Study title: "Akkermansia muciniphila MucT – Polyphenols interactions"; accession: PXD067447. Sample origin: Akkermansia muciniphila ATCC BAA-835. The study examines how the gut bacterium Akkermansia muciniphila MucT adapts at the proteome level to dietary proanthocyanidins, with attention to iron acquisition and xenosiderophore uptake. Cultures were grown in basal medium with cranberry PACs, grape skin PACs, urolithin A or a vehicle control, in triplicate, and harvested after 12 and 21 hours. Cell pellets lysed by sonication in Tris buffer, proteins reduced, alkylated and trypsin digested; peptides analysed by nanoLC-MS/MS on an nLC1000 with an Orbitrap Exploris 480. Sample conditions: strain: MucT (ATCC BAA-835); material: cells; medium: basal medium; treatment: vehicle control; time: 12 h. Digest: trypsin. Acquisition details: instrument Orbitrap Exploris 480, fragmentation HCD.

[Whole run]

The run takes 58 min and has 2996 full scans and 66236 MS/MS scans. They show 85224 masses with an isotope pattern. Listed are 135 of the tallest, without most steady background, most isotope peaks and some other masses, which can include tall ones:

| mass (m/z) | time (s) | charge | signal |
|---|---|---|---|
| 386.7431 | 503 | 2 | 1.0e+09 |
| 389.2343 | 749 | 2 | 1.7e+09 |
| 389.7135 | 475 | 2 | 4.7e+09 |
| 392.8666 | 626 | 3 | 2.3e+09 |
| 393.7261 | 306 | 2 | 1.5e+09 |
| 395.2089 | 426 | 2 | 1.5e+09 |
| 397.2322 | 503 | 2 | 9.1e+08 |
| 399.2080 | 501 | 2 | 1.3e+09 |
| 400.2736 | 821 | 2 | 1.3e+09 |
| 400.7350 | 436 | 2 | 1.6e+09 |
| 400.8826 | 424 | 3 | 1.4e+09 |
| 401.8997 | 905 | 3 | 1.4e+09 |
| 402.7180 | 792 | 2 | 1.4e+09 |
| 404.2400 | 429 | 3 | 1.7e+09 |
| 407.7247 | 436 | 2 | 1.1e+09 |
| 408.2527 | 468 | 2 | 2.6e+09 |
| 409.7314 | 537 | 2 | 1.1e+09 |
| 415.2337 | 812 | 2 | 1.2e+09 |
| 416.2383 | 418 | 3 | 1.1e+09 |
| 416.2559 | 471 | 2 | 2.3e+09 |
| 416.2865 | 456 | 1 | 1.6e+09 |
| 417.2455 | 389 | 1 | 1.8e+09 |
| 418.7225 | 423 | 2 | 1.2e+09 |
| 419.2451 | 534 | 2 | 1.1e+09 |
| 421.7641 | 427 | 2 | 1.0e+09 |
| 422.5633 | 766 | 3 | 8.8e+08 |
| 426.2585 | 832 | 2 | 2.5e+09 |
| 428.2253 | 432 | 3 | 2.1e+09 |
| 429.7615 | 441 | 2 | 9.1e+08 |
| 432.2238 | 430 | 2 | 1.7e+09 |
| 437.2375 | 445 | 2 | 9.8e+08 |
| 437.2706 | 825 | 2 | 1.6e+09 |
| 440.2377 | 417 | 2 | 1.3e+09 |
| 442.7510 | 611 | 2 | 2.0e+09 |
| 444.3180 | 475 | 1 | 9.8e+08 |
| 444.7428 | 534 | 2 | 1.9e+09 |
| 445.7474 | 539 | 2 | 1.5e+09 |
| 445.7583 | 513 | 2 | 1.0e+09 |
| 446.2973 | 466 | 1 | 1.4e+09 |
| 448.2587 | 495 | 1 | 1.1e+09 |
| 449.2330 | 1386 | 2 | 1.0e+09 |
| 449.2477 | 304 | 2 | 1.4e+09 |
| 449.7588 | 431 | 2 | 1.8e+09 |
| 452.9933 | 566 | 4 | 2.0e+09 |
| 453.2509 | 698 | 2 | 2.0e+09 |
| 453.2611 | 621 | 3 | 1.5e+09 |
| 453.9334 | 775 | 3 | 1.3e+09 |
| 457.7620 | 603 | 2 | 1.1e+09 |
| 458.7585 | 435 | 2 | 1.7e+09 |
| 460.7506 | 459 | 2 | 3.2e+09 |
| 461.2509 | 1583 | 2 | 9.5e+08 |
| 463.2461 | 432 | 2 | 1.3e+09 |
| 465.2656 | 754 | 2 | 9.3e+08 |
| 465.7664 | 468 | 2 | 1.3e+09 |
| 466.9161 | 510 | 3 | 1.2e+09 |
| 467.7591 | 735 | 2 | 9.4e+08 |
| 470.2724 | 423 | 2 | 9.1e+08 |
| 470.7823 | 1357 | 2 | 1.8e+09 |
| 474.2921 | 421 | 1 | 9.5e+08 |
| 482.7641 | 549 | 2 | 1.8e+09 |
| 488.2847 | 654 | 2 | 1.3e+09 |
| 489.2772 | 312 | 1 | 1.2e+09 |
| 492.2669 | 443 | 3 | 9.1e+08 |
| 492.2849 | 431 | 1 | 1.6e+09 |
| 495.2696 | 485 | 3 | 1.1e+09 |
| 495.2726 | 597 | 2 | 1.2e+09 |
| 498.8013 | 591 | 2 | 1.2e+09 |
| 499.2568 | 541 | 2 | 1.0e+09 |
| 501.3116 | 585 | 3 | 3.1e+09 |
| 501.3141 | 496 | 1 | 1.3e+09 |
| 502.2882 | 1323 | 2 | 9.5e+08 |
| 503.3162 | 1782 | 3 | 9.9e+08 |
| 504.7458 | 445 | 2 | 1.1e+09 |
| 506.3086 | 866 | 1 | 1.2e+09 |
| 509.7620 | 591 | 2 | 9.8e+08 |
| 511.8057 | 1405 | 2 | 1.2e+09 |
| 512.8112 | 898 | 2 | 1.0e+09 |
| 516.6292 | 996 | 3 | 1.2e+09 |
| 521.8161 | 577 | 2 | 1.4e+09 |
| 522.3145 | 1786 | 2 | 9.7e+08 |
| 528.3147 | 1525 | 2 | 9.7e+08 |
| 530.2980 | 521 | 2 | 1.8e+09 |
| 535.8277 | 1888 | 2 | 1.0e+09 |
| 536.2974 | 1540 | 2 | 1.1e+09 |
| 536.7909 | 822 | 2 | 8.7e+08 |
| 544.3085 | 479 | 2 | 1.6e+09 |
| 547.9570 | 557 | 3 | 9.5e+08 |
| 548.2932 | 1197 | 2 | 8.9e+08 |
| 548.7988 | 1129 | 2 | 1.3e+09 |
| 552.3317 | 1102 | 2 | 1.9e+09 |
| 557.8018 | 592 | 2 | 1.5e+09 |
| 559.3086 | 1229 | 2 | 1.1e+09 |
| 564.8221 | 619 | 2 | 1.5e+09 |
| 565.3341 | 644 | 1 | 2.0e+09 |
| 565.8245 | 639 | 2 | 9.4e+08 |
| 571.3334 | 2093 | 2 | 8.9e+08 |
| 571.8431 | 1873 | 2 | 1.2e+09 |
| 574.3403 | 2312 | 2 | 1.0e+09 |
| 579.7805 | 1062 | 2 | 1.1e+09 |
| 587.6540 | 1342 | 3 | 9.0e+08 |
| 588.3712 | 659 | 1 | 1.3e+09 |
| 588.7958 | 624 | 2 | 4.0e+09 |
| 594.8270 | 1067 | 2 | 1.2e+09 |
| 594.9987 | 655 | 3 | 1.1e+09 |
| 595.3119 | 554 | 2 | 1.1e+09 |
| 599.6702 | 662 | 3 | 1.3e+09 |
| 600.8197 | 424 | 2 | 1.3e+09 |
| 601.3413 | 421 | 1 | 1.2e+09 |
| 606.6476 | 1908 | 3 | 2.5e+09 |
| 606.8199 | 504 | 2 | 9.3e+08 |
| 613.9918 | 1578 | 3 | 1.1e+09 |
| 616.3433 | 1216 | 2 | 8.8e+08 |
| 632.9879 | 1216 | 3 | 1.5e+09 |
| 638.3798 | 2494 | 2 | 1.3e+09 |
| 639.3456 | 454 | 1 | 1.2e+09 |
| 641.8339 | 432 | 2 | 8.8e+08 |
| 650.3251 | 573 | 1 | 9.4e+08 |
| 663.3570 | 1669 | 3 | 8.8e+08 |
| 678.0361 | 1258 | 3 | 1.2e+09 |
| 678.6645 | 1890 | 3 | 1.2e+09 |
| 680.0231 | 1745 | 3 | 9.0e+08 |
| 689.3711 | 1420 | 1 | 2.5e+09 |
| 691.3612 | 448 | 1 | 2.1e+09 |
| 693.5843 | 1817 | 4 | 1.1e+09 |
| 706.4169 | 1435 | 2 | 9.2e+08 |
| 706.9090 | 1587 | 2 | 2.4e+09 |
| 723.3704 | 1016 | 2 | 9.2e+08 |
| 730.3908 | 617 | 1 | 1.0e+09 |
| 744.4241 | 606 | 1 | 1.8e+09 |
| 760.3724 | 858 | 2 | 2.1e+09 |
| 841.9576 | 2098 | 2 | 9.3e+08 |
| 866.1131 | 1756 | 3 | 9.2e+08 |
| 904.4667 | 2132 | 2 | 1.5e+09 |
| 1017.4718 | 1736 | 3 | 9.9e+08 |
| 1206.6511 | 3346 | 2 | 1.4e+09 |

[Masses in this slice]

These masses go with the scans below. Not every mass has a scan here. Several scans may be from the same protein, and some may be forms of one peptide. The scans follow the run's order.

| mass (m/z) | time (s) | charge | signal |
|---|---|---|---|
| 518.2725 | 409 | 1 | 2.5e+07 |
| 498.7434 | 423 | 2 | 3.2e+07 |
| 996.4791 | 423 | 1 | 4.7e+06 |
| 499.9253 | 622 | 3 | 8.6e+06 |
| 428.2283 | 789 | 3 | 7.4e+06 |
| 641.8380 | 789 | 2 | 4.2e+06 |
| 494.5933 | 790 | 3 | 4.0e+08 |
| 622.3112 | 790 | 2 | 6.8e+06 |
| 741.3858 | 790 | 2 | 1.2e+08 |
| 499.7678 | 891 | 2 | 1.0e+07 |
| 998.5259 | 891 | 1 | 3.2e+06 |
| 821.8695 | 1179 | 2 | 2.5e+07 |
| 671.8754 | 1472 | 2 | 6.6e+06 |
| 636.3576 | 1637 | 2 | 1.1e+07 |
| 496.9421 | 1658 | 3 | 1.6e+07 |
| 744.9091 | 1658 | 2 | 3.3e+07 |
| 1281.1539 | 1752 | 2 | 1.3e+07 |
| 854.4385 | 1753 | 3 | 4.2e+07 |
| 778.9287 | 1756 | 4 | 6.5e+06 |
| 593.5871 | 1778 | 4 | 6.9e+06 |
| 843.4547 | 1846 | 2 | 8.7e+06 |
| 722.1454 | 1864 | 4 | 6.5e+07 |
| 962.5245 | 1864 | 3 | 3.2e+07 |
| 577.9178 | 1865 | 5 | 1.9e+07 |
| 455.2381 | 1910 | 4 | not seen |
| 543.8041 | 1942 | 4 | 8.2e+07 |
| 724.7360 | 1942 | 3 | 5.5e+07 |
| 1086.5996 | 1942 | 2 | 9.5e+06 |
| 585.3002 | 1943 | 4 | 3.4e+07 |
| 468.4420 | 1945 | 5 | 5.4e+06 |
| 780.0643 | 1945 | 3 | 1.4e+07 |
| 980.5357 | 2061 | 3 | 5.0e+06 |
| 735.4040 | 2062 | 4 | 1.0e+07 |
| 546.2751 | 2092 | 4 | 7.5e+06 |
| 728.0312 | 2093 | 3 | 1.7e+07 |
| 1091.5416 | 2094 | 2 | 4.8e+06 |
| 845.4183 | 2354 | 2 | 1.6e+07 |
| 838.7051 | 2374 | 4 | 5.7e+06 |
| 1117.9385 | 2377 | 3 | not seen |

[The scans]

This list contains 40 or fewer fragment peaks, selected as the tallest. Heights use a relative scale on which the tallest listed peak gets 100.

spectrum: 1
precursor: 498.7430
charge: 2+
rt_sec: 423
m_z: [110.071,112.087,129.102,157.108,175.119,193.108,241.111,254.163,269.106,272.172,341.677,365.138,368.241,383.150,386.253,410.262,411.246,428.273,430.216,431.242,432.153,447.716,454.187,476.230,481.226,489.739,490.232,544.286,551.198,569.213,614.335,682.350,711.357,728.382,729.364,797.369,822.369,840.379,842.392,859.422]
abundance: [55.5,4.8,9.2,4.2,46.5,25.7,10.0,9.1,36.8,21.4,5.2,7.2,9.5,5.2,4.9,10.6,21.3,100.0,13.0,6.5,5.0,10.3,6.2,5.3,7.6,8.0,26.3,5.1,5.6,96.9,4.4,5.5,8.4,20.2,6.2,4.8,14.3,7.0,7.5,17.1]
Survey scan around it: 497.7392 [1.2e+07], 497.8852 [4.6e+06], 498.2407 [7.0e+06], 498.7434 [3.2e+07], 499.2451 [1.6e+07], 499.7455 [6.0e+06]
Peptide candidates:
#1 HMNADPRR: 99%
Matched peaks: 110.071 (immonium H); 112.087 (immonium R-NH3); 157.108 (y(1)-H2O); 175.119 (y(1)); 241.111 (a(2)); 254.163 (PR internal); 269.106 (b(2)); 365.138 (b(3)-H2O); 383.150 (b(3)); 410.262 (y(3)-H2O); 411.246 (y(3)-NH3); 428.273 (y(3)); 430.216 (y(7) 2+); 432.153 (MNAD internal); 454.187 (b(4)); 489.739 (prec-H2O 2+); 490.232 (prec-NH3 2+); 551.198 (b(5)-H2O); 569.213 (b(5)); 614.335 (y(5)); 711.357 (y(6)-NH3); 728.382 (y(6)); 822.369 (b(7)); 842.392 (y(7)-NH3); 859.422 (y(7))

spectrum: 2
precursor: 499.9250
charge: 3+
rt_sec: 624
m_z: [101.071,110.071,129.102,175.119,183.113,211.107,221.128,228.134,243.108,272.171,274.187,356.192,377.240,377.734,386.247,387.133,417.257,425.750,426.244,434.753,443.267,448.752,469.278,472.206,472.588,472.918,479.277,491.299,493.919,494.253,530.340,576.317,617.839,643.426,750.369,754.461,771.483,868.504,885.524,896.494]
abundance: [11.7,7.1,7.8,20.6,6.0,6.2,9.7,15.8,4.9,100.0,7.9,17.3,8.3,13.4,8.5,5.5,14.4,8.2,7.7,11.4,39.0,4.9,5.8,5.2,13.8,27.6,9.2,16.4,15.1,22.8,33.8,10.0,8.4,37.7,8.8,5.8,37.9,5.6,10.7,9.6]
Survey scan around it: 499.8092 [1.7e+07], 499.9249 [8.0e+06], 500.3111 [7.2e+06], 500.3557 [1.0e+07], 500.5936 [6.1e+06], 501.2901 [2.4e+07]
Peptide candidates:
#1 QAM[Oxidation]GHGLREVEVR: 90%
Matched peaks: 101.071 (a(1)); 110.071 (immonium H); 175.119 (y(1)); 274.187 (y(2)); 387.133 (b(4)-NH3); 479.277 (y(8) 2+); 493.919 (prec-H2O 3+); 494.253 (prec-NH3 3+); 576.317 (y(10) 2+)
Looks chimeric with: LNQLINKR, 2+, precursor 499.81. Ions: 228.134 (b(2)); 356.192 (b(3)); 417.257 (y(3)); 469.278 (b(4)); 530.340 (y(4)); 643.426 (y(5)); 771.483 (y(6)); 885.524 (y(7))

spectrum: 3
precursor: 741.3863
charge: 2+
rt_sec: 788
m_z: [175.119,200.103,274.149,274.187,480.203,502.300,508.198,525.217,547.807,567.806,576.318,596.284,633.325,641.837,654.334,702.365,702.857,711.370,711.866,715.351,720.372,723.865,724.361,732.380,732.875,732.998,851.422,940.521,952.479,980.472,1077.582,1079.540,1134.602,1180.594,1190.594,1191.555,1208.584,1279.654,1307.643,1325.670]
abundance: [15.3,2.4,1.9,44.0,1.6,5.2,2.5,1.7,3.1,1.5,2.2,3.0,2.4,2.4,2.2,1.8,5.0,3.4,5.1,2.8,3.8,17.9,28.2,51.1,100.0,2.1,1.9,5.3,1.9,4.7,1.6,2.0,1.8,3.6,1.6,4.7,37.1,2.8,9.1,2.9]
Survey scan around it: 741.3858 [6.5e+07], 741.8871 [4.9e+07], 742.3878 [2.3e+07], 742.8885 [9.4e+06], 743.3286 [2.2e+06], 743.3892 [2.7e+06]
Compared with scan 2, this peptide measures about 16.00 Da lighter. The peaks in common include scan 2's y(1), y(2) and y(10) 2+.
Peptide candidates:
#1 QAMGHGLREVEVR: 99%
Matched peaks: 175.119 (y(1)); 200.103 (b(2)); 274.187 (y(2)); 502.300 (y(4)); 508.198 (b(5)-NH3); 525.217 (b(5)); 547.807 (y(9) 2+); 567.806 (y(10)-NH3 2+); 576.318 (y(10) 2+); 596.284 (b(11)-NH3 2+); 633.325 (y(11)-NH3 2+); 641.837 (y(11) 2+); 654.334 (b(12) 2+); 732.380 (prec-H2O 2+); 732.875 (prec-NH3 2+); 851.422 (b(8)); 940.521 (y(8)-NH3); 952.479 (a(9)); 980.472 (b(9)); 1077.582 (y(9)-NH3); 1079.540 (b(10)); 1134.602 (y(10)-NH3); 1180.594 (a(11)); 1191.555 (b(11)-NH3); 1208.584 (b(11)); 1279.654 (a(12)); 1307.643 (b(12))

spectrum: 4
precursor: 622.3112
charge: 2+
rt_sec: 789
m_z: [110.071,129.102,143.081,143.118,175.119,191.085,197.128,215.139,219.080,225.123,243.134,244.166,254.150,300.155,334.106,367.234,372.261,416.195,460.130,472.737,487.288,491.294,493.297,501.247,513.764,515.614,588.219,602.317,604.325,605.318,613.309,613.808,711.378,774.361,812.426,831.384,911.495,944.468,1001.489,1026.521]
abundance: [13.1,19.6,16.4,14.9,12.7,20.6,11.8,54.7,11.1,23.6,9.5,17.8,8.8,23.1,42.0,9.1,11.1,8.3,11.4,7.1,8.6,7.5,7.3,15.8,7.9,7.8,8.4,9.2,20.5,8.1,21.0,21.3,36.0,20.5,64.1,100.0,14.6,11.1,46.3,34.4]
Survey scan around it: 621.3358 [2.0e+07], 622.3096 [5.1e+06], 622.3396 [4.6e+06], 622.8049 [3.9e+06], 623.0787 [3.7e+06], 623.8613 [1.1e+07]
Peptide candidates:
#1 ELGLGGDDDKPK: 99%
Matched peaks: 129.102 (y(1)-H2O); 215.139 (a(2)); 225.123 (b(2)-H2O); 243.134 (b(2)); 244.166 (y(2)); 300.155 (b(3)); 372.261 (y(3)); 416.195 (y(8) 2+); 472.737 (y(9) 2+); 487.288 (y(4)); 501.247 (y(10) 2+); 602.317 (y(5)); 613.309 (prec-H2O 2+); 613.808 (prec-H2O 2+ isotope); 774.361 (y(7)); 831.384 (y(8)); 944.468 (y(9)); 1001.489 (y(10))

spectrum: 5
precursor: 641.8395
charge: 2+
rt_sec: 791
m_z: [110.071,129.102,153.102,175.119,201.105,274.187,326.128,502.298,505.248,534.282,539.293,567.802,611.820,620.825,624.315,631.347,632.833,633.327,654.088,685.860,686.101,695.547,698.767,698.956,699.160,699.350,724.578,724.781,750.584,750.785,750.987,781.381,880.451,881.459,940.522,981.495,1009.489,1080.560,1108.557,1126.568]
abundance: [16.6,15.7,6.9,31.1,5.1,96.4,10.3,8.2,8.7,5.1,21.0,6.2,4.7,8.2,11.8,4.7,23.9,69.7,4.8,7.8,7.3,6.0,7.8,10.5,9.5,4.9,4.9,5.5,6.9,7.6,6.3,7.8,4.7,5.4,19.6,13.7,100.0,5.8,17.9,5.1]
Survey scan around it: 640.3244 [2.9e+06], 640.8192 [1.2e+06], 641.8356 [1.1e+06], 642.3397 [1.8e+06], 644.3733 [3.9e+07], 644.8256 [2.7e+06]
Compared with scan 3, the neutral mass is about 199.09 Da lighter. The two peak together, so the shorter may have broken off the longer in the ion source. The peaks in common include that scan's y(1), y(2) and y(4). Shifted by that mass: that scan's b(5) to 326.128 (b(3) here), b(9) to 781.381 (b(7) here), b(10) to 880.451 (b(8) here), b(11) to 1009.489 (b(9) here), b(12) to 1108.557 (b(10) here).
Peptide candidates:
#1 MGHGLREVEVR: 99%
Matched peaks: 110.071 (immonium H); 175.119 (y(1)); 274.187 (y(2)); 326.128 (b(3)); 502.298 (y(4)); 505.248 (b(9) 2+); 539.293 (y(9)-NH3 2+); 567.802 (y(10)-NH3 2+); 631.347 (y(5)); 632.833 (prec-H2O 2+); 633.327 (prec-NH3 2+); 781.381 (b(7)); 880.451 (b(8)); 940.522 (y(8)-NH3); 981.495 (a(9)); 1009.489 (b(9)); 1080.560 (a(10)); 1108.557 (b(10))

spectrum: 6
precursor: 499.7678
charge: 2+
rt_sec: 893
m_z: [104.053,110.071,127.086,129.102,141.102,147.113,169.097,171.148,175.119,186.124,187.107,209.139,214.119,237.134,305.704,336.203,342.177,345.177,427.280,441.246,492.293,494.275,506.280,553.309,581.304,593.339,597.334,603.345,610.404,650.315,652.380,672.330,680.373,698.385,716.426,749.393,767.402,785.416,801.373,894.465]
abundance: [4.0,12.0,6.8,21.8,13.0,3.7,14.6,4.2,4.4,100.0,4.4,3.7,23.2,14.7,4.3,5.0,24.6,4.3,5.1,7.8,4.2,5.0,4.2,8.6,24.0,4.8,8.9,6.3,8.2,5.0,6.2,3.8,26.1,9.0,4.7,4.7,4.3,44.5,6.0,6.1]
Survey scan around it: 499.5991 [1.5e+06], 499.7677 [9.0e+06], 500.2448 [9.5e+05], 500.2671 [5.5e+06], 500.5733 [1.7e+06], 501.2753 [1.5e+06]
Peptide candidates:
#1 NVSTGVVHVS: 99%
Matched peaks: 110.071 (immonium H); 186.124 (a(2)); 187.107 (y(2)-H2O); 209.139 (VH-CO internal); 214.119 (b(2)); 237.134 (VH internal); 336.203 (VVH internal); 342.177 (y(3)); 345.177 (VSTG internal); 441.246 (y(4)); 597.334 (y(6)); 680.373 (y(7)-H2O); 698.385 (y(7)); 767.402 (y(8)-H2O); 785.416 (y(8))

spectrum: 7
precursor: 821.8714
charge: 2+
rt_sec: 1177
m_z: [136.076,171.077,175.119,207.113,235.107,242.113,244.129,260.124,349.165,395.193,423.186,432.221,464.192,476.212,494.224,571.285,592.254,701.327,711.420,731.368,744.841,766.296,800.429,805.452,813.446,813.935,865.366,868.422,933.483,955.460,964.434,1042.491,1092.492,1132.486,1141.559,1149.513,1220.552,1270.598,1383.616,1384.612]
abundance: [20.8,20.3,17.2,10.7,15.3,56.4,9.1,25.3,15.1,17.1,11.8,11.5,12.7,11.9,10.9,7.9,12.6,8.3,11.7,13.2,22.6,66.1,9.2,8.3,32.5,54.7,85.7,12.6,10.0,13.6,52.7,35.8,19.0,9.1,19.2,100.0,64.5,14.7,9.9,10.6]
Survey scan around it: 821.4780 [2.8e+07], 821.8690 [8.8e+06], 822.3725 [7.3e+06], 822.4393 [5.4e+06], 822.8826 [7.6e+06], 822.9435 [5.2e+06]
Peptide candidates:
#1 STAYAGQVVC[Propionamide]QDACR: 90%
Matched peaks: 136.076 (immonium Y); 171.077 (b(2)-H2O); 175.119 (y(1)); 207.113 (AY-CO internal); 235.107 (AY internal); 242.113 (b(3)-H2O); 260.124 (b(3)); 349.165 (y(3)); 395.193 (a(4)); 423.186 (b(4)); 464.192 (y(4)); 476.212 (b(5)-H2O); 494.224 (b(5)); 592.254 (y(5)); 766.296 (y(6)); 865.366 (y(7)); 964.434 (y(8)); 1092.492 (y(9)); 1132.486 (y(10)-NH3); 1149.513 (y(10)); 1220.552 (y(11)); 1383.616 (y(12)); 1384.612 (y(12) isotope)

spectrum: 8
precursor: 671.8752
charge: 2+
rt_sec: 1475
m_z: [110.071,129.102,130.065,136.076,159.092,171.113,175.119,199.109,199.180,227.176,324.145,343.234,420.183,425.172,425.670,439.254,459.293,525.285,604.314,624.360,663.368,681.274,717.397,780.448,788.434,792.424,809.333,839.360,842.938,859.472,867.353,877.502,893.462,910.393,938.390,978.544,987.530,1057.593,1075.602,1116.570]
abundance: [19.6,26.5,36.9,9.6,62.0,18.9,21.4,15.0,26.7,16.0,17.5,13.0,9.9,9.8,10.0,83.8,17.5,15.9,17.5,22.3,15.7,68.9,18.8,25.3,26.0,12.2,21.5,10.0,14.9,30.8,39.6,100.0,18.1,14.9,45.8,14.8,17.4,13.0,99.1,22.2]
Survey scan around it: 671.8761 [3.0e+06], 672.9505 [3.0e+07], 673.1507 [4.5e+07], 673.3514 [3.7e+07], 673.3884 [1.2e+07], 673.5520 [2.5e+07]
Peptide candidates:
#1 LLEQAALSC[Propionamide]PVK: 75%
Matched peaks: 129.102 (y(1)-H2O); 199.180 (a(2)); 227.176 (b(2)); 343.234 (y(3)); 604.314 (y(5)); 717.397 (y(6)); 788.434 (y(7)); 859.472 (y(8)); 987.530 (y(9)); 1116.570 (y(10))

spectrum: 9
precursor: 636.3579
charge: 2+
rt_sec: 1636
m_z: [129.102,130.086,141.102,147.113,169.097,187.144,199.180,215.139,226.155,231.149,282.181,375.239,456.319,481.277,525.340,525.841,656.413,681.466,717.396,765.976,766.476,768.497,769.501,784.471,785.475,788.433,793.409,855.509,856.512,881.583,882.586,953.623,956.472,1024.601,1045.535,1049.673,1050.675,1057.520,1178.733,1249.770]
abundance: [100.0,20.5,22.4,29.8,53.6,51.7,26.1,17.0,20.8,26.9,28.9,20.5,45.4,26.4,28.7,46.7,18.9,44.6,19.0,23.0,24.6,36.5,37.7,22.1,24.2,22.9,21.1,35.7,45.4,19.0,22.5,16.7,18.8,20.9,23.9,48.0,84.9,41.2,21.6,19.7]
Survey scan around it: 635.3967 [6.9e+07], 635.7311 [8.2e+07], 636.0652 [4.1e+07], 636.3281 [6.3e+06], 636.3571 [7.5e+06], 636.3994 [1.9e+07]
Peptide candidates:
#1 LLEQAALSCPVK: 90%
Matched peaks: 129.102 (y(1)-H2O); 130.086 (y(1)-NH3); 147.113 (y(1)); 199.180 (a(2)); 717.396 (y(7)); 788.433 (y(8)); 1045.535 (y(10))
Looks chimeric with: KVFPAIAGAPALSPKPLVK, 3+, precursor 635.40. Ions: 375.239 (b(3)); 456.319 (y(4)); 656.413 (b(6)); 681.466 (y(6)); 768.497 (y(7)); 784.471 (b(8)); 855.509 (b(9)); 881.583 (y(8)); 1049.673 (y(10))

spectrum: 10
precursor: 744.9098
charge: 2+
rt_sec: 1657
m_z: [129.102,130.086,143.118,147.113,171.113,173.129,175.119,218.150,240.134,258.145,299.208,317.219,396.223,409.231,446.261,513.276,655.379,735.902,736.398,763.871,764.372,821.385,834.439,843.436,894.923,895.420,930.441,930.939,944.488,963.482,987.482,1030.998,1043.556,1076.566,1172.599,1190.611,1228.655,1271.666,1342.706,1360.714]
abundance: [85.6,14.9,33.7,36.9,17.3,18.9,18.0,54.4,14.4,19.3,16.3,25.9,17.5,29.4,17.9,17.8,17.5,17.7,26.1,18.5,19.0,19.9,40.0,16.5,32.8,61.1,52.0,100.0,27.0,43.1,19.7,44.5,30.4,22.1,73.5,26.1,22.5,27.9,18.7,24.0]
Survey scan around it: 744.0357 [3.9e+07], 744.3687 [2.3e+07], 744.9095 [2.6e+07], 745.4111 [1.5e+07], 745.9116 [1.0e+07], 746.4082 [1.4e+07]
Peptide candidates:
#1 KGINLEGMTVEVAK: 99%
Matched peaks: 129.102 (y(1)-H2O); 130.086 (y(1)-NH3); 143.118 (GI-CO internal); 147.113 (y(1)); 171.113 (GI internal); 218.150 (y(2)); 299.208 (b(3)); 317.219 (y(3)); 396.223 (b(4)-NH3); 446.261 (y(4)); 513.276 (b(10)-H2O 2+); 655.379 (b(6)); 735.902 (prec-H2O 2+); 736.398 (prec-NH3 2+); 834.439 (y(8)); 843.436 (b(8)); 944.488 (b(9)); 963.482 (y(9)); 1043.556 (b(10)); 1076.566 (y(10)); 1172.599 (b(11)); 1190.611 (y(11)); 1271.666 (b(12)); 1342.706 (b(13)); 1360.714 (y(13))

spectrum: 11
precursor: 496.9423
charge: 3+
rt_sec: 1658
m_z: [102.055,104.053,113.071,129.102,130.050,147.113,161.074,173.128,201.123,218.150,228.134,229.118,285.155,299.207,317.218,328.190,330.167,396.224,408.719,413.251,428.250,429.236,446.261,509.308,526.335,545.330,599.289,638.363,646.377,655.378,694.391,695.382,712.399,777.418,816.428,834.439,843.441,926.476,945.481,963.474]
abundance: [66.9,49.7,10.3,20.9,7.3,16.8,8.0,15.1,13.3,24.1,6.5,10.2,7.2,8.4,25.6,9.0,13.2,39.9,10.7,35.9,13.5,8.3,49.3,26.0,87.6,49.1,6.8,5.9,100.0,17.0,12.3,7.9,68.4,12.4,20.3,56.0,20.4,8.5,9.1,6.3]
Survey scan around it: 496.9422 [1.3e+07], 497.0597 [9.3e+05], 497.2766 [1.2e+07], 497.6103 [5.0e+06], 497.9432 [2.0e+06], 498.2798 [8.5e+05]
Same neutral mass as scan 10, in a different charge state and at about the same time. The peaks in common include that scan's b(6), b(8), y(1), y(2), y(3), y(4), y(8) and y(9).
Peptide candidates:
#1 KGINLEGMTVEVAK: 99%
Matched peaks: 102.055 (immonium E); 104.053 (immonium M); 129.102 (y(1)-H2O); 147.113 (y(1)); 201.123 (y(2)-NH3); 218.150 (y(2)); 228.134 (IN internal); 229.118 (VE internal); 285.155 (GIN internal); 299.207 (b(3)); 317.218 (y(3)); 328.190 (b(6) 2+); 330.167 (TVE internal); 396.224 (b(4)-NH3); 408.719 (y(8)-H2O 2+); 413.251 (b(4)); 428.250 (y(4)-H2O); 429.236 (y(4)-NH3); 446.261 (y(4)); 509.308 (b(5)-NH3); 526.335 (b(5)); 545.330 (y(5)); 646.377 (y(6)); 655.378 (b(6)); 694.391 (b(7)-H2O); 712.399 (b(7)); 777.418 (y(7)); 816.428 (y(8)-H2O); 834.439 (y(8)); 843.441 (b(8)); 926.476 (b(9)-H2O); 963.474 (y(9))

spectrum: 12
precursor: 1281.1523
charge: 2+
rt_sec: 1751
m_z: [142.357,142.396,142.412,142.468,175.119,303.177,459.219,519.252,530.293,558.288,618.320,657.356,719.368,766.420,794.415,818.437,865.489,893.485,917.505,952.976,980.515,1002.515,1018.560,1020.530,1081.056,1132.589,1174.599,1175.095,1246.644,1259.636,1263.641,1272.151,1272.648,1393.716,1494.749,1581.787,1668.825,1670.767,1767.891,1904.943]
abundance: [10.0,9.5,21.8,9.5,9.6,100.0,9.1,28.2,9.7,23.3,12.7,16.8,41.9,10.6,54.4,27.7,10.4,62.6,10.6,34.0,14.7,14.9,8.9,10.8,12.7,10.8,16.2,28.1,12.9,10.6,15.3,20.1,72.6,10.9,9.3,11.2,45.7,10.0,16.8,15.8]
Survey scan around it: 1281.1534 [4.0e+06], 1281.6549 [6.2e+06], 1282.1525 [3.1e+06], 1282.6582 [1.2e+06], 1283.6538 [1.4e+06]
Peptide candidates:
#1 NVSTGVVHVSSTFNNTVVTVTDQR: 99%
Matched peaks: 175.119 (y(1)); 303.177 (y(2)); 459.219 (b(5)); 519.252 (y(4)); 530.293 (a(6)); 558.288 (b(6)); 618.320 (y(5)); 657.356 (b(7)); 719.368 (y(6)); 766.420 (a(8)); 794.415 (b(8)); 818.437 (y(7)); 865.489 (a(9)); 893.485 (b(9)); 917.505 (y(8)); 952.976 (y(17) 2+); 980.515 (b(10)); 1002.515 (y(18) 2+); 1018.560 (y(9)); 1132.589 (y(10)); 1174.599 (y(22) 2+); 1175.095 (y(22) 2+ isotope); 1246.644 (y(11)); 1272.151 (prec-H2O 2+); 1272.648 (prec-NH3 2+); 1393.716 (y(12)); 1494.749 (y(13)); 1581.787 (y(14)); 1668.825 (y(15)); 1767.891 (y(16)); 1904.943 (y(17))

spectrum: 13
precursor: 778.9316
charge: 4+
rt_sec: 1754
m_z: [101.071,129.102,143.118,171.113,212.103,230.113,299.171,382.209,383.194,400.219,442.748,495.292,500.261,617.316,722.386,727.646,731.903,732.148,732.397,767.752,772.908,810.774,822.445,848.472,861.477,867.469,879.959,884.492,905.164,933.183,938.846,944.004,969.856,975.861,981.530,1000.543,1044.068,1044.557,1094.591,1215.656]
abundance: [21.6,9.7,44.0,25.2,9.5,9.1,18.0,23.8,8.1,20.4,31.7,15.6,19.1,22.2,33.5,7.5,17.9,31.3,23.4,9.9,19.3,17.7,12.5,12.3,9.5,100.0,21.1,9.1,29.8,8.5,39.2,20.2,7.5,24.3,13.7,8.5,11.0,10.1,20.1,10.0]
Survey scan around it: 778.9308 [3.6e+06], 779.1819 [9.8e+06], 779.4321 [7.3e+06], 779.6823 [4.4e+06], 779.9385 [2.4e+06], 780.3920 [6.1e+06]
Peptide candidates:
#1 AVQTIGIEITSIKDVTPIPHN[Deamidated]GCRPPKAR: 98%
Matched peaks: 101.071 (immonium Q); 143.118 (a(2)); 171.113 (b(2)); 212.103 (QT-H2O internal); 230.113 (QT internal); 299.171 (b(3)); 382.209 (b(4)-H2O); 383.194 (b(4)-NH3); 400.219 (b(4)); 442.748 (y(8) 2+); 495.292 (b(5)-H2O); 500.261 (y(9) 2+); 617.316 (y(11) 2+); 722.386 (y(13) 2+); 767.752 (y(21) 3+); 772.908 (y(14) 2+); 810.774 (y(22) 3+); 822.445 (y(15) 2+); 848.472 (y(23) 3+); 867.469 (y(24) 3+); 879.959 (y(16) 2+); 884.492 (y(8)); 905.164 (y(25) 3+); 938.846 (y(26) 3+); 944.004 (y(17) 2+); 981.530 (y(27) 3+); 1000.543 (y(18) 2+); 1044.068 (y(19) 2+); 1094.591 (y(20) 2+); 1215.656 (y(22) 2+)

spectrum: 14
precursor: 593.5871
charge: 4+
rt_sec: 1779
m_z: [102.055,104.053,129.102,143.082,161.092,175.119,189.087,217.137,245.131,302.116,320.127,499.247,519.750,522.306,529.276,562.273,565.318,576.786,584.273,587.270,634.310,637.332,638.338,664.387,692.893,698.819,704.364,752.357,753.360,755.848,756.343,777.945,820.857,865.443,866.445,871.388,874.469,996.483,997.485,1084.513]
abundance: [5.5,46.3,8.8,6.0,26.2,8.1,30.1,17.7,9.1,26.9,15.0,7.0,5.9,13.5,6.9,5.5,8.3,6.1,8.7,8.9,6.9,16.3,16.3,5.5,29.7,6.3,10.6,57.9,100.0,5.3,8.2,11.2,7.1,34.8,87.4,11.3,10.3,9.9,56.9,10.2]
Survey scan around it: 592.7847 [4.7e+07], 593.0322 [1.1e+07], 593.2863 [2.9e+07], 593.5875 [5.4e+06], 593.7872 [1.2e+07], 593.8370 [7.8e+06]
Peptide candidates:
#1 KDIFAELGLGGDDDKPKILKAK: 90%
Matched peaks: 102.055 (immonium E); 129.102 (y(1)-H2O); 638.338 (b(18) 3+); 664.387 (y(12) 2+); 692.893 (y(13) 2+); 704.364 (b(6)); 777.945 (y(15) 2+); 874.469 (b(8))

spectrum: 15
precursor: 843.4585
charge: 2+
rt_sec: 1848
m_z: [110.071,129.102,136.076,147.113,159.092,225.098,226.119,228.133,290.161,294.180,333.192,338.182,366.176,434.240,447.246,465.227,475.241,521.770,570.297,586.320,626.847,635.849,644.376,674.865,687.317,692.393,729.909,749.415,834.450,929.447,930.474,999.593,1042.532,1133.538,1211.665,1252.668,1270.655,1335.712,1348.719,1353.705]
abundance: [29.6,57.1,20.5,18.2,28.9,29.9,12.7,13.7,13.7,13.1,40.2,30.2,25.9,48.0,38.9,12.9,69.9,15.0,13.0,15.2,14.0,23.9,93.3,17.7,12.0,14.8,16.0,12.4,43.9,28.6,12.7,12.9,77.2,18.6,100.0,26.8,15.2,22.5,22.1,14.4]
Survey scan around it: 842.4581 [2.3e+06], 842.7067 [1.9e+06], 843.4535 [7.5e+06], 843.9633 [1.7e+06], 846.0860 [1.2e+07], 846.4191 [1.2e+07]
Peptide candidates:
#1 HSLHPDIEIPITWK: 99%
Matched peaks: 110.071 (immonium H); 129.102 (y(1)-H2O); 147.113 (y(1)); 159.092 (immonium W); 225.098 (b(2)); 333.192 (y(2)); 338.182 (b(3)); 434.240 (y(3)); 447.246 (a(4)); 465.227 (b(8) 2+); 475.241 (b(4)); 521.770 (b(9) 2+); 570.297 (b(10) 2+); 644.376 (y(5)); 674.865 (y(11) 2+); 687.317 (b(6)); 834.450 (prec-H2O 2+); 929.447 (b(8)); 999.593 (y(8)); 1042.532 (b(9)); 1211.665 (y(10)); 1252.668 (b(11)); 1335.712 (b(12)-H2O); 1348.719 (y(11)); 1353.705 (b(12))

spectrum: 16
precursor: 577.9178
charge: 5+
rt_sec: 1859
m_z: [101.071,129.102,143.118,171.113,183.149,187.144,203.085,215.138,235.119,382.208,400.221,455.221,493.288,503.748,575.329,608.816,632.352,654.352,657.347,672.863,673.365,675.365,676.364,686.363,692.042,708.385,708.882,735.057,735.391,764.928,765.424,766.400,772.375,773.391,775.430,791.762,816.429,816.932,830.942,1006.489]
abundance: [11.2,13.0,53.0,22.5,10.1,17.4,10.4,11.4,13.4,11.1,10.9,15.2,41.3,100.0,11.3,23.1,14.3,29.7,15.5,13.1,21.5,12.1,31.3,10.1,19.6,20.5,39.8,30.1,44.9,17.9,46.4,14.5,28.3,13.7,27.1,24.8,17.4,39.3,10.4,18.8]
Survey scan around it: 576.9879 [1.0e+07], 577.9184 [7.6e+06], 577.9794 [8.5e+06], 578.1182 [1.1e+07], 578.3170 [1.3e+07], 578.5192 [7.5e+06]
Against scan 13, this peptide measures about 227.14 Da lighter. Shared peaks include that scan's b(2) and b(4). Shifted by that mass, divided by the ion's charge: that scan's y(8) to 657.347 (y(6) here), y(11) 2+ to 503.748 (y(9) 2+ here), y(13) 2+ to 608.816 (y(11) 2+ here), y(15) 2+ to 708.882 (y(13) 2+ here), y(16) 2+ to 766.400 (y(14) 2+ here).
Peptide candidates:
#1 AVQTIGIEITSIKDVTPIPHN[Deamidated]GCRPPK: 98%
Matched peaks: 101.071 (immonium Q); 129.102 (y(1)-H2O); 143.118 (a(2)); 171.113 (b(2)); 187.144 (TI-CO internal); 215.138 (TI internal); 235.119 (PH internal); 382.208 (b(4)-H2O); 400.221 (b(4)); 455.221 (y(8) 2+); 503.748 (y(9) 2+); 608.816 (y(11) 2+); 654.352 (y(18) 3+); 657.347 (y(6)); 692.042 (y(19) 3+); 708.882 (y(13) 2+); 735.057 (y(20) 3+); 735.391 (y(20) 3+ isotope); 766.400 (y(14) 2+); 772.375 (y(7)); 791.762 (y(22) 3+); 1006.489 (y(9))

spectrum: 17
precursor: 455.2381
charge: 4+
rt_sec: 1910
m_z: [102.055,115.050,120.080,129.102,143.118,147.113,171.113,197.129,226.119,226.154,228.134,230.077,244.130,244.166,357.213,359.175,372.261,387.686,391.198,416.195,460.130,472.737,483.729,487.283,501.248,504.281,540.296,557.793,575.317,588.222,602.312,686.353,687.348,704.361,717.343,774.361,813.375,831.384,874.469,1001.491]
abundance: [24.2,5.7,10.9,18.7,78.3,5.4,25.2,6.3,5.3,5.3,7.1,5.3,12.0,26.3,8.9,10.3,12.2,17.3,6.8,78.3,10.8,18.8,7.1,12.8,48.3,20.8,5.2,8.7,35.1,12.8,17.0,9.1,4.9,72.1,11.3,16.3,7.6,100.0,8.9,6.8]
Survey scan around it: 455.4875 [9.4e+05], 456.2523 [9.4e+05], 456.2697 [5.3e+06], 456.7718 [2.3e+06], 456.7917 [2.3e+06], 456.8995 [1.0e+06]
Against scan 14, the neutral mass is about 553.40 Da lighter. Shared peaks include that scan's b(6) and b(8). Shifted by that mass, divided by the ion's charge: that scan's y(12) 2+ to 387.686 (y(7) 2+ here), y(13) 2+ to 416.195 (y(8) 2+ here), y(15) 2+ to 501.248 (y(10) 2+ here).
Peptide candidates:
#1 KDIFAELGLGGDDDKPK: 99%
Matched peaks: 102.055 (immonium E); 115.050 (GG internal); 120.080 (immonium F); 129.102 (y(1)-H2O); 143.118 (LG-CO internal); 147.113 (y(1)); 171.113 (LG internal); 226.119 (b(2)-H2O); 226.154 (y(2)-H2O); 228.134 (GLG internal); 230.077 (GGD internal); 244.130 (b(2)); 244.166 (y(2)); 357.213 (b(3)); 359.175 (y(6) 2+); 372.261 (y(3)); 387.686 (y(7) 2+); 416.195 (y(8) 2+); 472.737 (y(9) 2+); 487.283 (y(4)); 501.248 (y(10) 2+); 504.281 (b(4)); 557.793 (y(11) 2+); 575.317 (b(5)); 602.312 (y(5)); 686.353 (b(6)-H2O); 704.361 (b(6)); 717.343 (y(6)); 774.361 (y(7)); 813.375 (y(8)-H2O); 831.384 (y(8)); 874.469 (b(8)); 1001.491 (y(10))

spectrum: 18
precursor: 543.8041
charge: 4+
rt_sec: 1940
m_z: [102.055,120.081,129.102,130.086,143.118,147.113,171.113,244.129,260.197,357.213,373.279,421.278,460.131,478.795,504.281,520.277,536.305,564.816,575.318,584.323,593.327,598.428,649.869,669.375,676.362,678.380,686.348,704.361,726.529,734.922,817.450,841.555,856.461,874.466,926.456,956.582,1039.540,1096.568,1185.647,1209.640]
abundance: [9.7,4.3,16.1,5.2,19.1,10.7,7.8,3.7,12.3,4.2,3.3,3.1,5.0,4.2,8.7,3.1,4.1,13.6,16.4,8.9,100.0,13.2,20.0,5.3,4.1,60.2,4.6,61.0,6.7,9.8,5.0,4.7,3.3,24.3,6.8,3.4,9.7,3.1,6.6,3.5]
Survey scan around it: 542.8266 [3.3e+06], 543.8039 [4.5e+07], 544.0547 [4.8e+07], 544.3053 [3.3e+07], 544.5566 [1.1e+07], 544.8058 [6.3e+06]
Compared with scan 14, the neutral mass is about 199.13 Da lighter. The peaks in common include scan 14's b(6) and b(8). Moved by the same mass, divided by the ion's charge: scan 14's y(12) 2+ to 564.816 (y(10) 2+ here), y(13) 2+ to 593.327 (y(11) 2+ here), y(15) 2+ to 678.380 (y(13) 2+ here).
Peptide candidates:
#1 KDIFAELGLGGDDDKPKILK: 99%
Matched peaks: 102.055 (immonium E); 120.081 (immonium F); 129.102 (y(1)-H2O); 130.086 (y(1)-NH3); 143.118 (LG-CO internal); 147.113 (y(1)); 171.113 (LG internal); 244.129 (b(2)); 260.197 (y(2)); 357.213 (b(3)); 373.279 (y(3)); 421.278 (y(7) 2+); 478.795 (y(8) 2+); 504.281 (b(4)); 536.305 (y(9) 2+); 564.816 (y(10) 2+); 575.318 (b(5)); 584.323 (y(11)-H2O 2+); 593.327 (y(11) 2+); 598.428 (y(5)); 649.869 (y(12) 2+); 669.375 (y(13)-H2O 2+); 676.362 (a(6)); 678.380 (y(13) 2+); 686.348 (b(6)-H2O); 704.361 (b(6)); 726.529 (y(6)); 734.922 (y(14) 2+); 817.450 (b(7)); 841.555 (y(7)); 856.461 (b(8)-H2O); 874.466 (b(8)); 956.582 (y(8)); 1185.647 (y(11))

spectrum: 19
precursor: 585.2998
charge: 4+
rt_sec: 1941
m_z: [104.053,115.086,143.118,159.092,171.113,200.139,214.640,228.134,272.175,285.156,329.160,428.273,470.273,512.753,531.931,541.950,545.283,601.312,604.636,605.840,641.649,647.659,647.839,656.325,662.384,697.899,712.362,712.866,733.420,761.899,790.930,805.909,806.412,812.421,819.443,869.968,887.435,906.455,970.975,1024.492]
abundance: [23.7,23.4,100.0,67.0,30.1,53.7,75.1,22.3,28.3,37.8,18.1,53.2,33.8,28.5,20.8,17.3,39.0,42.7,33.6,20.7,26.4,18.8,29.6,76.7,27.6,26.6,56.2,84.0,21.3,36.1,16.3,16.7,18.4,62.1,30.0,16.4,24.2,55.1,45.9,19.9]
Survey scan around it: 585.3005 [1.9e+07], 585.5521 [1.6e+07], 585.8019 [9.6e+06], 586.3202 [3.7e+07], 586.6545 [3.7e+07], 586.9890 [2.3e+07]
Peptide candidates:
#1 GINLEGMTVEVAKHMNADPRR: 99%
Matched peaks: 104.053 (immonium M); 143.118 (a(2)); 171.113 (b(2)); 200.139 (AK internal); 214.640 (y(3) 2+); 228.134 (IN internal); 285.156 (b(3)); 428.273 (y(3)); 541.950 (y(14) 3+); 604.636 (y(16) 3+); 647.839 (y(11) 2+); 712.362 (y(12) 2+); 712.866 (y(12) 2+ isotope); 761.899 (y(13) 2+); 805.909 (b(15) 2+); 806.412 (b(15) 2+ isotope); 812.421 (y(14) 2+); 906.455 (y(16) 2+); 970.975 (y(17) 2+)
Looks chimeric with: AAWISTVHNIDWPSR, 3+, precursor 584.97. Ions: 329.160 (b(3)); 545.283 (y(4)); 887.435 (y(7)); 1024.492 (y(8))

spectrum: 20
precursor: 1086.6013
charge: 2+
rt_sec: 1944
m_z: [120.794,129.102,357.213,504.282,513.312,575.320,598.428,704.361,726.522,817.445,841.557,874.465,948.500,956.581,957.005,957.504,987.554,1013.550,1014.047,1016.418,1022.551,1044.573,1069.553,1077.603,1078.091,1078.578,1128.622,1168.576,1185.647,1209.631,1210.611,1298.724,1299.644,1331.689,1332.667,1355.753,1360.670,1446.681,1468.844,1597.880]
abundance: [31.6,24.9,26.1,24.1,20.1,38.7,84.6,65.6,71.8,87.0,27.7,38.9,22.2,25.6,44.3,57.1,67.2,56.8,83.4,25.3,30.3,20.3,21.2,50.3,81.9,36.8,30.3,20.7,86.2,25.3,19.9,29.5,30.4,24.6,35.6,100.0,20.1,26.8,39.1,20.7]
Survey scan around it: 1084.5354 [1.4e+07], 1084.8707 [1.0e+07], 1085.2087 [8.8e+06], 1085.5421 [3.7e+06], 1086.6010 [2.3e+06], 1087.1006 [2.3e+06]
Same neutral mass as scan 18, in a different charge state and at about the same time. Recurring here: that scan's b(6), b(7), b(8), y(5), y(6), y(7), y(8) and y(11).
Peptide candidates:
#1 KDIFAELGLGGDDDKPKILK: 99%
Matched peaks: 129.102 (y(1)-H2O); 357.213 (b(3)); 504.282 (b(4)); 575.320 (b(5)); 598.428 (y(5)); 704.361 (b(6)); 726.522 (y(6)); 817.445 (b(7)); 841.557 (y(7)); 874.465 (b(8)); 948.500 (b(18)-NH3 2+); 956.581 (y(8)); 957.005 (b(18) 2+); 957.504 (b(18) 2+ isotope); 987.554 (b(9)); 1013.550 (b(19) 2+); 1014.047 (y(19)-NH3 2+); 1022.551 (y(19) 2+); 1044.573 (b(10)); 1077.603 (prec-H2O 2+); 1078.091 (prec-NH3 2+); 1128.622 (y(10)); 1185.647 (y(11)); 1298.724 (y(12)); 1355.753 (y(13)); 1446.681 (b(14)); 1468.844 (y(14)); 1597.880 (y(15))

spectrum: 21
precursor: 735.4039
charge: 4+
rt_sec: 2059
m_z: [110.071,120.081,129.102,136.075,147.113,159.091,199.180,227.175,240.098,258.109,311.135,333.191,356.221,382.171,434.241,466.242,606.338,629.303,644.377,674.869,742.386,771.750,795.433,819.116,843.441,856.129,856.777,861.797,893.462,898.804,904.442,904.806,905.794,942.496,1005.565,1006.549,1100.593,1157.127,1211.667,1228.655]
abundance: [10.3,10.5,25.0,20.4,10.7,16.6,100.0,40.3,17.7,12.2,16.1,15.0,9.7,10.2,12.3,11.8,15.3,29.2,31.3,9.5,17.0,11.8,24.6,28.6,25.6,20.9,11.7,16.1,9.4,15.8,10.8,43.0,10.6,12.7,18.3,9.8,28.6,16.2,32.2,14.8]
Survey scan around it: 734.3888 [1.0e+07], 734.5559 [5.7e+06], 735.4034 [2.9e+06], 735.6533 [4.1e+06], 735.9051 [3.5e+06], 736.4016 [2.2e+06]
Relative to scan 15, the neutral mass is about 1252.68 Da heavier. Recurring here: that scan's y(1), y(2), y(3), y(5), y(10) and y(11) 2+.
Peptide candidates:
#1 LLEQAALSCPVKHSLHPDIEIPITWK: 99%
Matched peaks: 110.071 (immonium H); 129.102 (y(1)-H2O); 147.113 (y(1)); 159.091 (immonium W); 199.180 (a(2)); 227.175 (b(2)); 240.098 (EQ-H2O internal); 258.109 (EQ internal); 333.191 (y(2)); 356.221 (b(3)); 434.241 (y(3)); 606.338 (y(10) 2+); 644.377 (y(5)); 674.869 (y(11) 2+); 771.750 (y(20) 3+); 795.433 (y(21) 3+); 819.116 (y(22) 3+); 843.441 (y(14) 2+); 861.797 (y(23) 3+); 904.806 (y(24) 3+); 942.496 (y(25) 3+); 1005.565 (y(17) 2+); 1100.593 (y(19) 2+); 1157.127 (y(20) 2+); 1211.667 (y(10))

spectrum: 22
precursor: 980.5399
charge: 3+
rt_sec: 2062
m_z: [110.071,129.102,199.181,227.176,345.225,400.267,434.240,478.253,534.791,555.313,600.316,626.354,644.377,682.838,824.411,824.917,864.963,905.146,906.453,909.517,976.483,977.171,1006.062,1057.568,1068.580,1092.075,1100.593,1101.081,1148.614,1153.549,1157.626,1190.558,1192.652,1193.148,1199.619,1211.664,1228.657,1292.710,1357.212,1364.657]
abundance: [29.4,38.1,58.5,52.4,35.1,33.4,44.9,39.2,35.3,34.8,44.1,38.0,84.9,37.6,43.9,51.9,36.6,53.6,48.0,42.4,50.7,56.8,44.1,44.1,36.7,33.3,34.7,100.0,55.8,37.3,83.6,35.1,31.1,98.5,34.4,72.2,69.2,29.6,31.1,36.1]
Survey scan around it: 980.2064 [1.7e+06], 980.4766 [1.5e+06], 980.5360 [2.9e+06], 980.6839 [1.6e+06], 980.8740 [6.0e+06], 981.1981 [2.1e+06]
Peptide candidates:
#1 LLEQAALSCPVKHSLHPDIEIPITWK at M+1: 90%
Matched peaks: 110.071 (immonium H); 129.102 (y(1)-H2O); 199.181 (a(2)); 227.176 (b(2)); 434.240 (y(3)); 555.313 (b(5)); 626.354 (b(6)); 644.377 (y(5)); 1092.075 (y(19)-NH3 2+); 1100.593 (y(19) 2+); 1148.614 (y(20)-NH3 2+); 1192.652 (y(21) 2+); 1193.148 (y(21) 2+ isotope); 1211.664 (y(10))

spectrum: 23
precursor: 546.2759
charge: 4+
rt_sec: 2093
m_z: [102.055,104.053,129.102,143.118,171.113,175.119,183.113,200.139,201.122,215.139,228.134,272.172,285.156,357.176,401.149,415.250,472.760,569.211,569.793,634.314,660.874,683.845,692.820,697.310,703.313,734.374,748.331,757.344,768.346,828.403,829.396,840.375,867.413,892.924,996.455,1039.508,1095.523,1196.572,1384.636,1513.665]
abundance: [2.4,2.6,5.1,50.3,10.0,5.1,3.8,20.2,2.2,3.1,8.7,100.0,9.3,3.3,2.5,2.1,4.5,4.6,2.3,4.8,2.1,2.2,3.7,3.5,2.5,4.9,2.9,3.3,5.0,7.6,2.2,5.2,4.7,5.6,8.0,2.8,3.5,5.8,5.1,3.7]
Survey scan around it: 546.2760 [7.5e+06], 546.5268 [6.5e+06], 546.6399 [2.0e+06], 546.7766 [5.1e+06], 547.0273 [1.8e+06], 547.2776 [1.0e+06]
Against scan 19, this peptide measures about 156.10 Da lighter. Shared peaks include scan 19's b(2) and b(3). Shifted by that mass, divided by the ion's charge: scan 19's y(3) to 272.172 (y(2) here), y(11) 2+ to 569.793 (y(10) 2+ here), y(12) 2+ to 634.314 (y(11) 2+ here), y(13) 2+ to 683.845 (y(12) 2+ here), y(14) 2+ to 734.374 (y(13) 2+ here).
Peptide candidates:
#1 GINLEGMTVEVAKHMNADPR: 99%
Matched peaks: 102.055 (immonium E); 104.053 (immonium M); 143.118 (a(2)); 171.113 (b(2)); 175.119 (y(1)); 183.113 (TV-H2O internal); 200.139 (AK internal); 201.122 (TV internal); 228.134 (IN internal); 272.172 (y(2)); 285.156 (b(3)); 357.176 (NLE internal); 569.793 (y(10) 2+); 634.314 (y(11) 2+); 683.845 (y(12) 2+); 703.313 (y(6)); 734.374 (y(13) 2+); 828.403 (y(15) 2+); 840.375 (y(7)); 892.924 (y(16) 2+); 1039.508 (y(9))

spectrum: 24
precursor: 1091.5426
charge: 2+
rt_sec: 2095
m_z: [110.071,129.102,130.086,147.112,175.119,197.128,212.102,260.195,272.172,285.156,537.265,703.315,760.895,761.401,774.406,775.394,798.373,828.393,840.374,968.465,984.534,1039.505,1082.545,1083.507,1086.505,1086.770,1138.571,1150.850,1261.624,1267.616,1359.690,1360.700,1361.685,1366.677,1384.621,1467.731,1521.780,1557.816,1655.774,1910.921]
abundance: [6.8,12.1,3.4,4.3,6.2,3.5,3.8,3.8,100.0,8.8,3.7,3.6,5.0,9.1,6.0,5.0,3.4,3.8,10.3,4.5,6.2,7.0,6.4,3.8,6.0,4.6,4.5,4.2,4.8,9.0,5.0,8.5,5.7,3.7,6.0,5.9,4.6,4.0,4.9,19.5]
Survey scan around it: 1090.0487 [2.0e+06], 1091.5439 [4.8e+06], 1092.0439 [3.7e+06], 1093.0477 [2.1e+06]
Same neutral mass as scan 23, in a different charge state and at about the same time. The peaks in common include scan 23's b(3), y(1), y(2), y(6), y(7), y(9) and y(15) 2+.
Peptide candidates:
#1 GINLEGMTVEVAKHMNADPR: 99%
Matched peaks: 110.071 (immonium H); 175.119 (y(1)); 272.172 (y(2)); 285.156 (b(3)); 703.315 (y(6)); 798.373 (b(8)-H2O); 828.393 (y(15) 2+); 840.374 (y(7)); 968.465 (y(8)); 1039.505 (y(9)); 1082.545 (prec-H2O 2+); 1138.571 (y(10)); 1267.616 (y(11)); 1366.677 (y(12)); 1467.731 (y(13)); 1655.774 (y(15)); 1910.921 (b(18))

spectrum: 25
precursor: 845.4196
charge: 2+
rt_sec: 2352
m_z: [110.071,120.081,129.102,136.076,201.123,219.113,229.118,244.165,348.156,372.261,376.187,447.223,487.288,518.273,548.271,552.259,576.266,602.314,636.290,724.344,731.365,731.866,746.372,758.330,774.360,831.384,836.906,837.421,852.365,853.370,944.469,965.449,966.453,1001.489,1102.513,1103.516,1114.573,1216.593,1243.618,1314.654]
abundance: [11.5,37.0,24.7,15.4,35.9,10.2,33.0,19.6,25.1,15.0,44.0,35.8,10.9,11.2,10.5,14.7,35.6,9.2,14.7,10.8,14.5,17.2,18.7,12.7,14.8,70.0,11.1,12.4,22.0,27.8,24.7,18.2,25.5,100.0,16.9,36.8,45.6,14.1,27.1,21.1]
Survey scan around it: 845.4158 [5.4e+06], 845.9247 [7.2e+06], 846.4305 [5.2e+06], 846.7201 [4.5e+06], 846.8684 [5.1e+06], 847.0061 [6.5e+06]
Against scan 17, the neutral mass is about 128.10 Da lighter. Recurring here: that scan's y(2), y(3), y(4), y(5), y(7), y(8) and y(10). Shifted by that mass: scan 17's b(3) to 229.118 (b(2) here), b(4) to 376.187 (b(3) here), b(5) to 447.223 (b(4) here), b(6) to 576.266 (b(5) here), b(8) to 746.372 (b(7) here).
Peptide candidates:
#1 DIFAELGLGGDDDKPK: 99%
Matched peaks: 120.081 (immonium F); 129.102 (y(1)-H2O); 201.123 (a(2)); 219.113 (FA internal); 229.118 (b(2)); 244.165 (y(2)); 348.156 (FAE internal); 372.261 (y(3)); 376.187 (b(3)); 447.223 (b(4)); 487.288 (y(4)); 548.271 (a(5)); 576.266 (b(5)); 602.314 (y(5)); 731.365 (y(14) 2+); 731.866 (y(14) 2+ isotope); 746.372 (b(7)); 774.360 (y(7)); 831.384 (y(8)); 836.906 (prec-NH3 2+); 944.469 (y(9)); 1001.489 (y(10)); 1114.573 (y(11)); 1243.618 (y(12)); 1314.654 (y(13))
Looks chimeric with: GMDGLLHITDMSWGR, 2+, precursor 844.90. Ions: 636.290 (y(5)); 724.344 (b(7)); 852.365 (y(7)); 965.449 (y(8)); 1102.513 (y(9))

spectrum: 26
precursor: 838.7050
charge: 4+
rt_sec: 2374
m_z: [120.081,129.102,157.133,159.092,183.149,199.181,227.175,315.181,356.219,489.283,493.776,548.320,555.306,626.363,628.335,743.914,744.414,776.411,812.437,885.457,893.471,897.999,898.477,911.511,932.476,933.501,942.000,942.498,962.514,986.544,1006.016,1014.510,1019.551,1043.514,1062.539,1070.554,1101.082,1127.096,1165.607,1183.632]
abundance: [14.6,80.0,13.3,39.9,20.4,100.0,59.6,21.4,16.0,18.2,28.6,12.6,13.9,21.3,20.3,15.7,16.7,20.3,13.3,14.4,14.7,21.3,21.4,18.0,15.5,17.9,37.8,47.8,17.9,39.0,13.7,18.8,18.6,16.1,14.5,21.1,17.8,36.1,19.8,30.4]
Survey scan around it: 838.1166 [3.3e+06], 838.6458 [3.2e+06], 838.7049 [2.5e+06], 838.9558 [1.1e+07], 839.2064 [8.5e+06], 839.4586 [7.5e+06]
Peptide candidates:
#1 LLEQAALSC[Propionamide]PVKHSLHPDIEIPITWKWVG: 30%
Matched peaks: 159.092 (immonium W); 199.181 (a(2)); 227.175 (b(2)); 315.181 (WK internal); 356.219 (b(3)); 489.283 (y(4)); 493.776 (y(8) 2+); 555.306 (b(5)); 626.363 (PITWK internal); 776.411 (y(6)); 986.544 (y(8)); 1006.016 (b(18) 2+); 1127.096 (b(20) 2+); 1183.632 (b(21) 2+)

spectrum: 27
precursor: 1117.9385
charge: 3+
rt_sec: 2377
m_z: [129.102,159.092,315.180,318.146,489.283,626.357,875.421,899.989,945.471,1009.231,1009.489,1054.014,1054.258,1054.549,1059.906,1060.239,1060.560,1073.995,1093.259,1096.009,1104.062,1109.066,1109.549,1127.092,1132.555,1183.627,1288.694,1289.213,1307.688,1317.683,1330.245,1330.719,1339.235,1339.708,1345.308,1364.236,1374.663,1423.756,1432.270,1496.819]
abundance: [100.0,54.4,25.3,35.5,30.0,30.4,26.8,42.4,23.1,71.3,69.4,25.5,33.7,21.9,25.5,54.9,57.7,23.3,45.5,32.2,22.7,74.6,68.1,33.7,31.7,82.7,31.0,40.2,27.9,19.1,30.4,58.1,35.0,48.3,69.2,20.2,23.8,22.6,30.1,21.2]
Peptide candidates:
#1 LLEQAALSC[Propionamide]PVKHSLHPDIEIPITWKWVG: 30%
Matched peaks: 159.092 (immonium W); 489.283 (y(4)); 626.357 (b(6)); 899.989 (b(16) 2+); 1127.092 (b(20) 2+); 1183.627 (b(21) 2+); 1288.694 (b(23) 2+); 1307.688 (b(12)-NH3); 1330.719 (b(24)-NH3 2+); 1339.235 (b(24) 2+); 1423.756 (b(25)-NH3 2+); 1432.270 (b(25) 2+)

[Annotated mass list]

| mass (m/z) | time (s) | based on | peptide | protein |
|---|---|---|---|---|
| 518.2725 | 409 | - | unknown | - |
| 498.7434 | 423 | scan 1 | HMNADPRR | OsmC family protein (B2UMX5) |
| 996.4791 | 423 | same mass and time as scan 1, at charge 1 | HMNADPRR | OsmC family protein (B2UMX5) |
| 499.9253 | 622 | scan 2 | QAM[Oxidation]GHGLREVEVR | rpsK |
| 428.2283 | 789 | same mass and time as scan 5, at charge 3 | MGHGLREVEVR | rpsK |
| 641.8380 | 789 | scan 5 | MGHGLREVEVR | rpsK |
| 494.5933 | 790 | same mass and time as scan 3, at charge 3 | QAMGHGLREVEVR | rpsK |
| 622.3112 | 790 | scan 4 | ELGLGGDDDKPK | rpsK |
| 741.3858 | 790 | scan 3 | QAMGHGLREVEVR | rpsK |
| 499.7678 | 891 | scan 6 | NVSTGVVHVS | rpsK |
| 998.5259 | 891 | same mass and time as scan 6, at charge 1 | NVSTGVVHVS | rpsK |
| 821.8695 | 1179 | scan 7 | STAYAGQVVC[Propionamide]QDACR | rpsK |
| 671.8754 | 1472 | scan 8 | LLEQAALSC[Propionamide]PVK (uncertain) | OsmC family protein (B2UMX5), if the peptide is right |
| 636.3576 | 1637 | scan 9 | LLEQAALSCPVK | OsmC family protein (B2UMX5) |
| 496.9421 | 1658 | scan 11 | KGINLEGMTVEVAK | OsmC family protein (B2UMX5) |
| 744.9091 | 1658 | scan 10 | KGINLEGMTVEVAK | OsmC family protein (B2UMX5) |
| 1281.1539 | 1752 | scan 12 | NVSTGVVHVSSTFNNTVVTVTDQR | rpsK |
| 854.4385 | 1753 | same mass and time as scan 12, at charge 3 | NVSTGVVHVSSTFNNTVVTVTDQR | rpsK |
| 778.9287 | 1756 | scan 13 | AVQTIGIEITSIKDVTPIPHN[Deamidated]GCRPPKAR | rpsK |
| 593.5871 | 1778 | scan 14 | KDIFAELGLGGDDDKPKILKAK | rpsK |
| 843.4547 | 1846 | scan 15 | HSLHPDIEIPITWK | OsmC family protein (B2UMX5) |
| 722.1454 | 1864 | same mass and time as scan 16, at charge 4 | AVQTIGIEITSIKDVTPIPHN[Deamidated]GCRPPK | rpsK |
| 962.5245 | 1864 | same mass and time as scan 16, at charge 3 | AVQTIGIEITSIKDVTPIPHN[Deamidated]GCRPPK | rpsK |
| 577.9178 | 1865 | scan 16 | AVQTIGIEITSIKDVTPIPHN[Deamidated]GCRPPK | rpsK |
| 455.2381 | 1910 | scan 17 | KDIFAELGLGGDDDKPK | rpsK |
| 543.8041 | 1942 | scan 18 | KDIFAELGLGGDDDKPKILK | rpsK |
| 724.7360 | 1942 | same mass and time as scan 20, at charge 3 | KDIFAELGLGGDDDKPKILK | rpsK |
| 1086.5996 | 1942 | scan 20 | KDIFAELGLGGDDDKPKILK | rpsK |
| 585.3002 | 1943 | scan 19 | GINLEGMTVEVAKHMNADPRR | OsmC family protein (B2UMX5) |
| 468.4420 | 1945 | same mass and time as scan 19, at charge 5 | GINLEGMTVEVAKHMNADPRR | OsmC family protein (B2UMX5) |
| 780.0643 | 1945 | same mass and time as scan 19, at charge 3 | GINLEGMTVEVAKHMNADPRR | OsmC family protein (B2UMX5) |
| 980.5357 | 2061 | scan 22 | LLEQAALSCPVKHSLHPDIEIPITWK at M+1 | OsmC family protein (B2UMX5) |
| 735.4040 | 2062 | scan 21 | LLEQAALSCPVKHSLHPDIEIPITWK | OsmC family protein (B2UMX5) |
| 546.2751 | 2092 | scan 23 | GINLEGMTVEVAKHMNADPR | OsmC family protein (B2UMX5) |
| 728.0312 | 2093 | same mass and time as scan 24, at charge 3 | GINLEGMTVEVAKHMNADPR | OsmC family protein (B2UMX5) |
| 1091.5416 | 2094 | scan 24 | GINLEGMTVEVAKHMNADPR | OsmC family protein (B2UMX5) |
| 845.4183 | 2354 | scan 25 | DIFAELGLGGDDDKPK | rpsK |
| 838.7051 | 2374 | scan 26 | LLEQAALSC[Propionamide]PVKHSLHPDIEIPITWKWVG (only a guess) | OsmC family protein (B2UMX5), if the peptide is right |
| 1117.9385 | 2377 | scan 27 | LLEQAALSC[Propionamide]PVKHSLHPDIEIPITWKWVG (only a guess) | OsmC family protein (B2UMX5), if the peptide is right |

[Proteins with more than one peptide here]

- Scans 1, 9, 10, 11, 15, 19, 21, 22, 23 and 24: 7 peptides of OsmC family protein (Amuc_0342, B2UMX5). These scans cover residues 65-86 and 107-132 of its 135 residues. Scans 8, 26 and 27 may belong here too.
- Scans 2, 3, 4, 5, 6, 7, 12, 13, 14, 16, 17, 18, 20 and 25: 12 peptides of Small ribosomal subunit protein uS11 (rpsK, B2UNG4). These scans cover residues 44-65, 69-92, 112-139 and 153-181 of its 183 residues.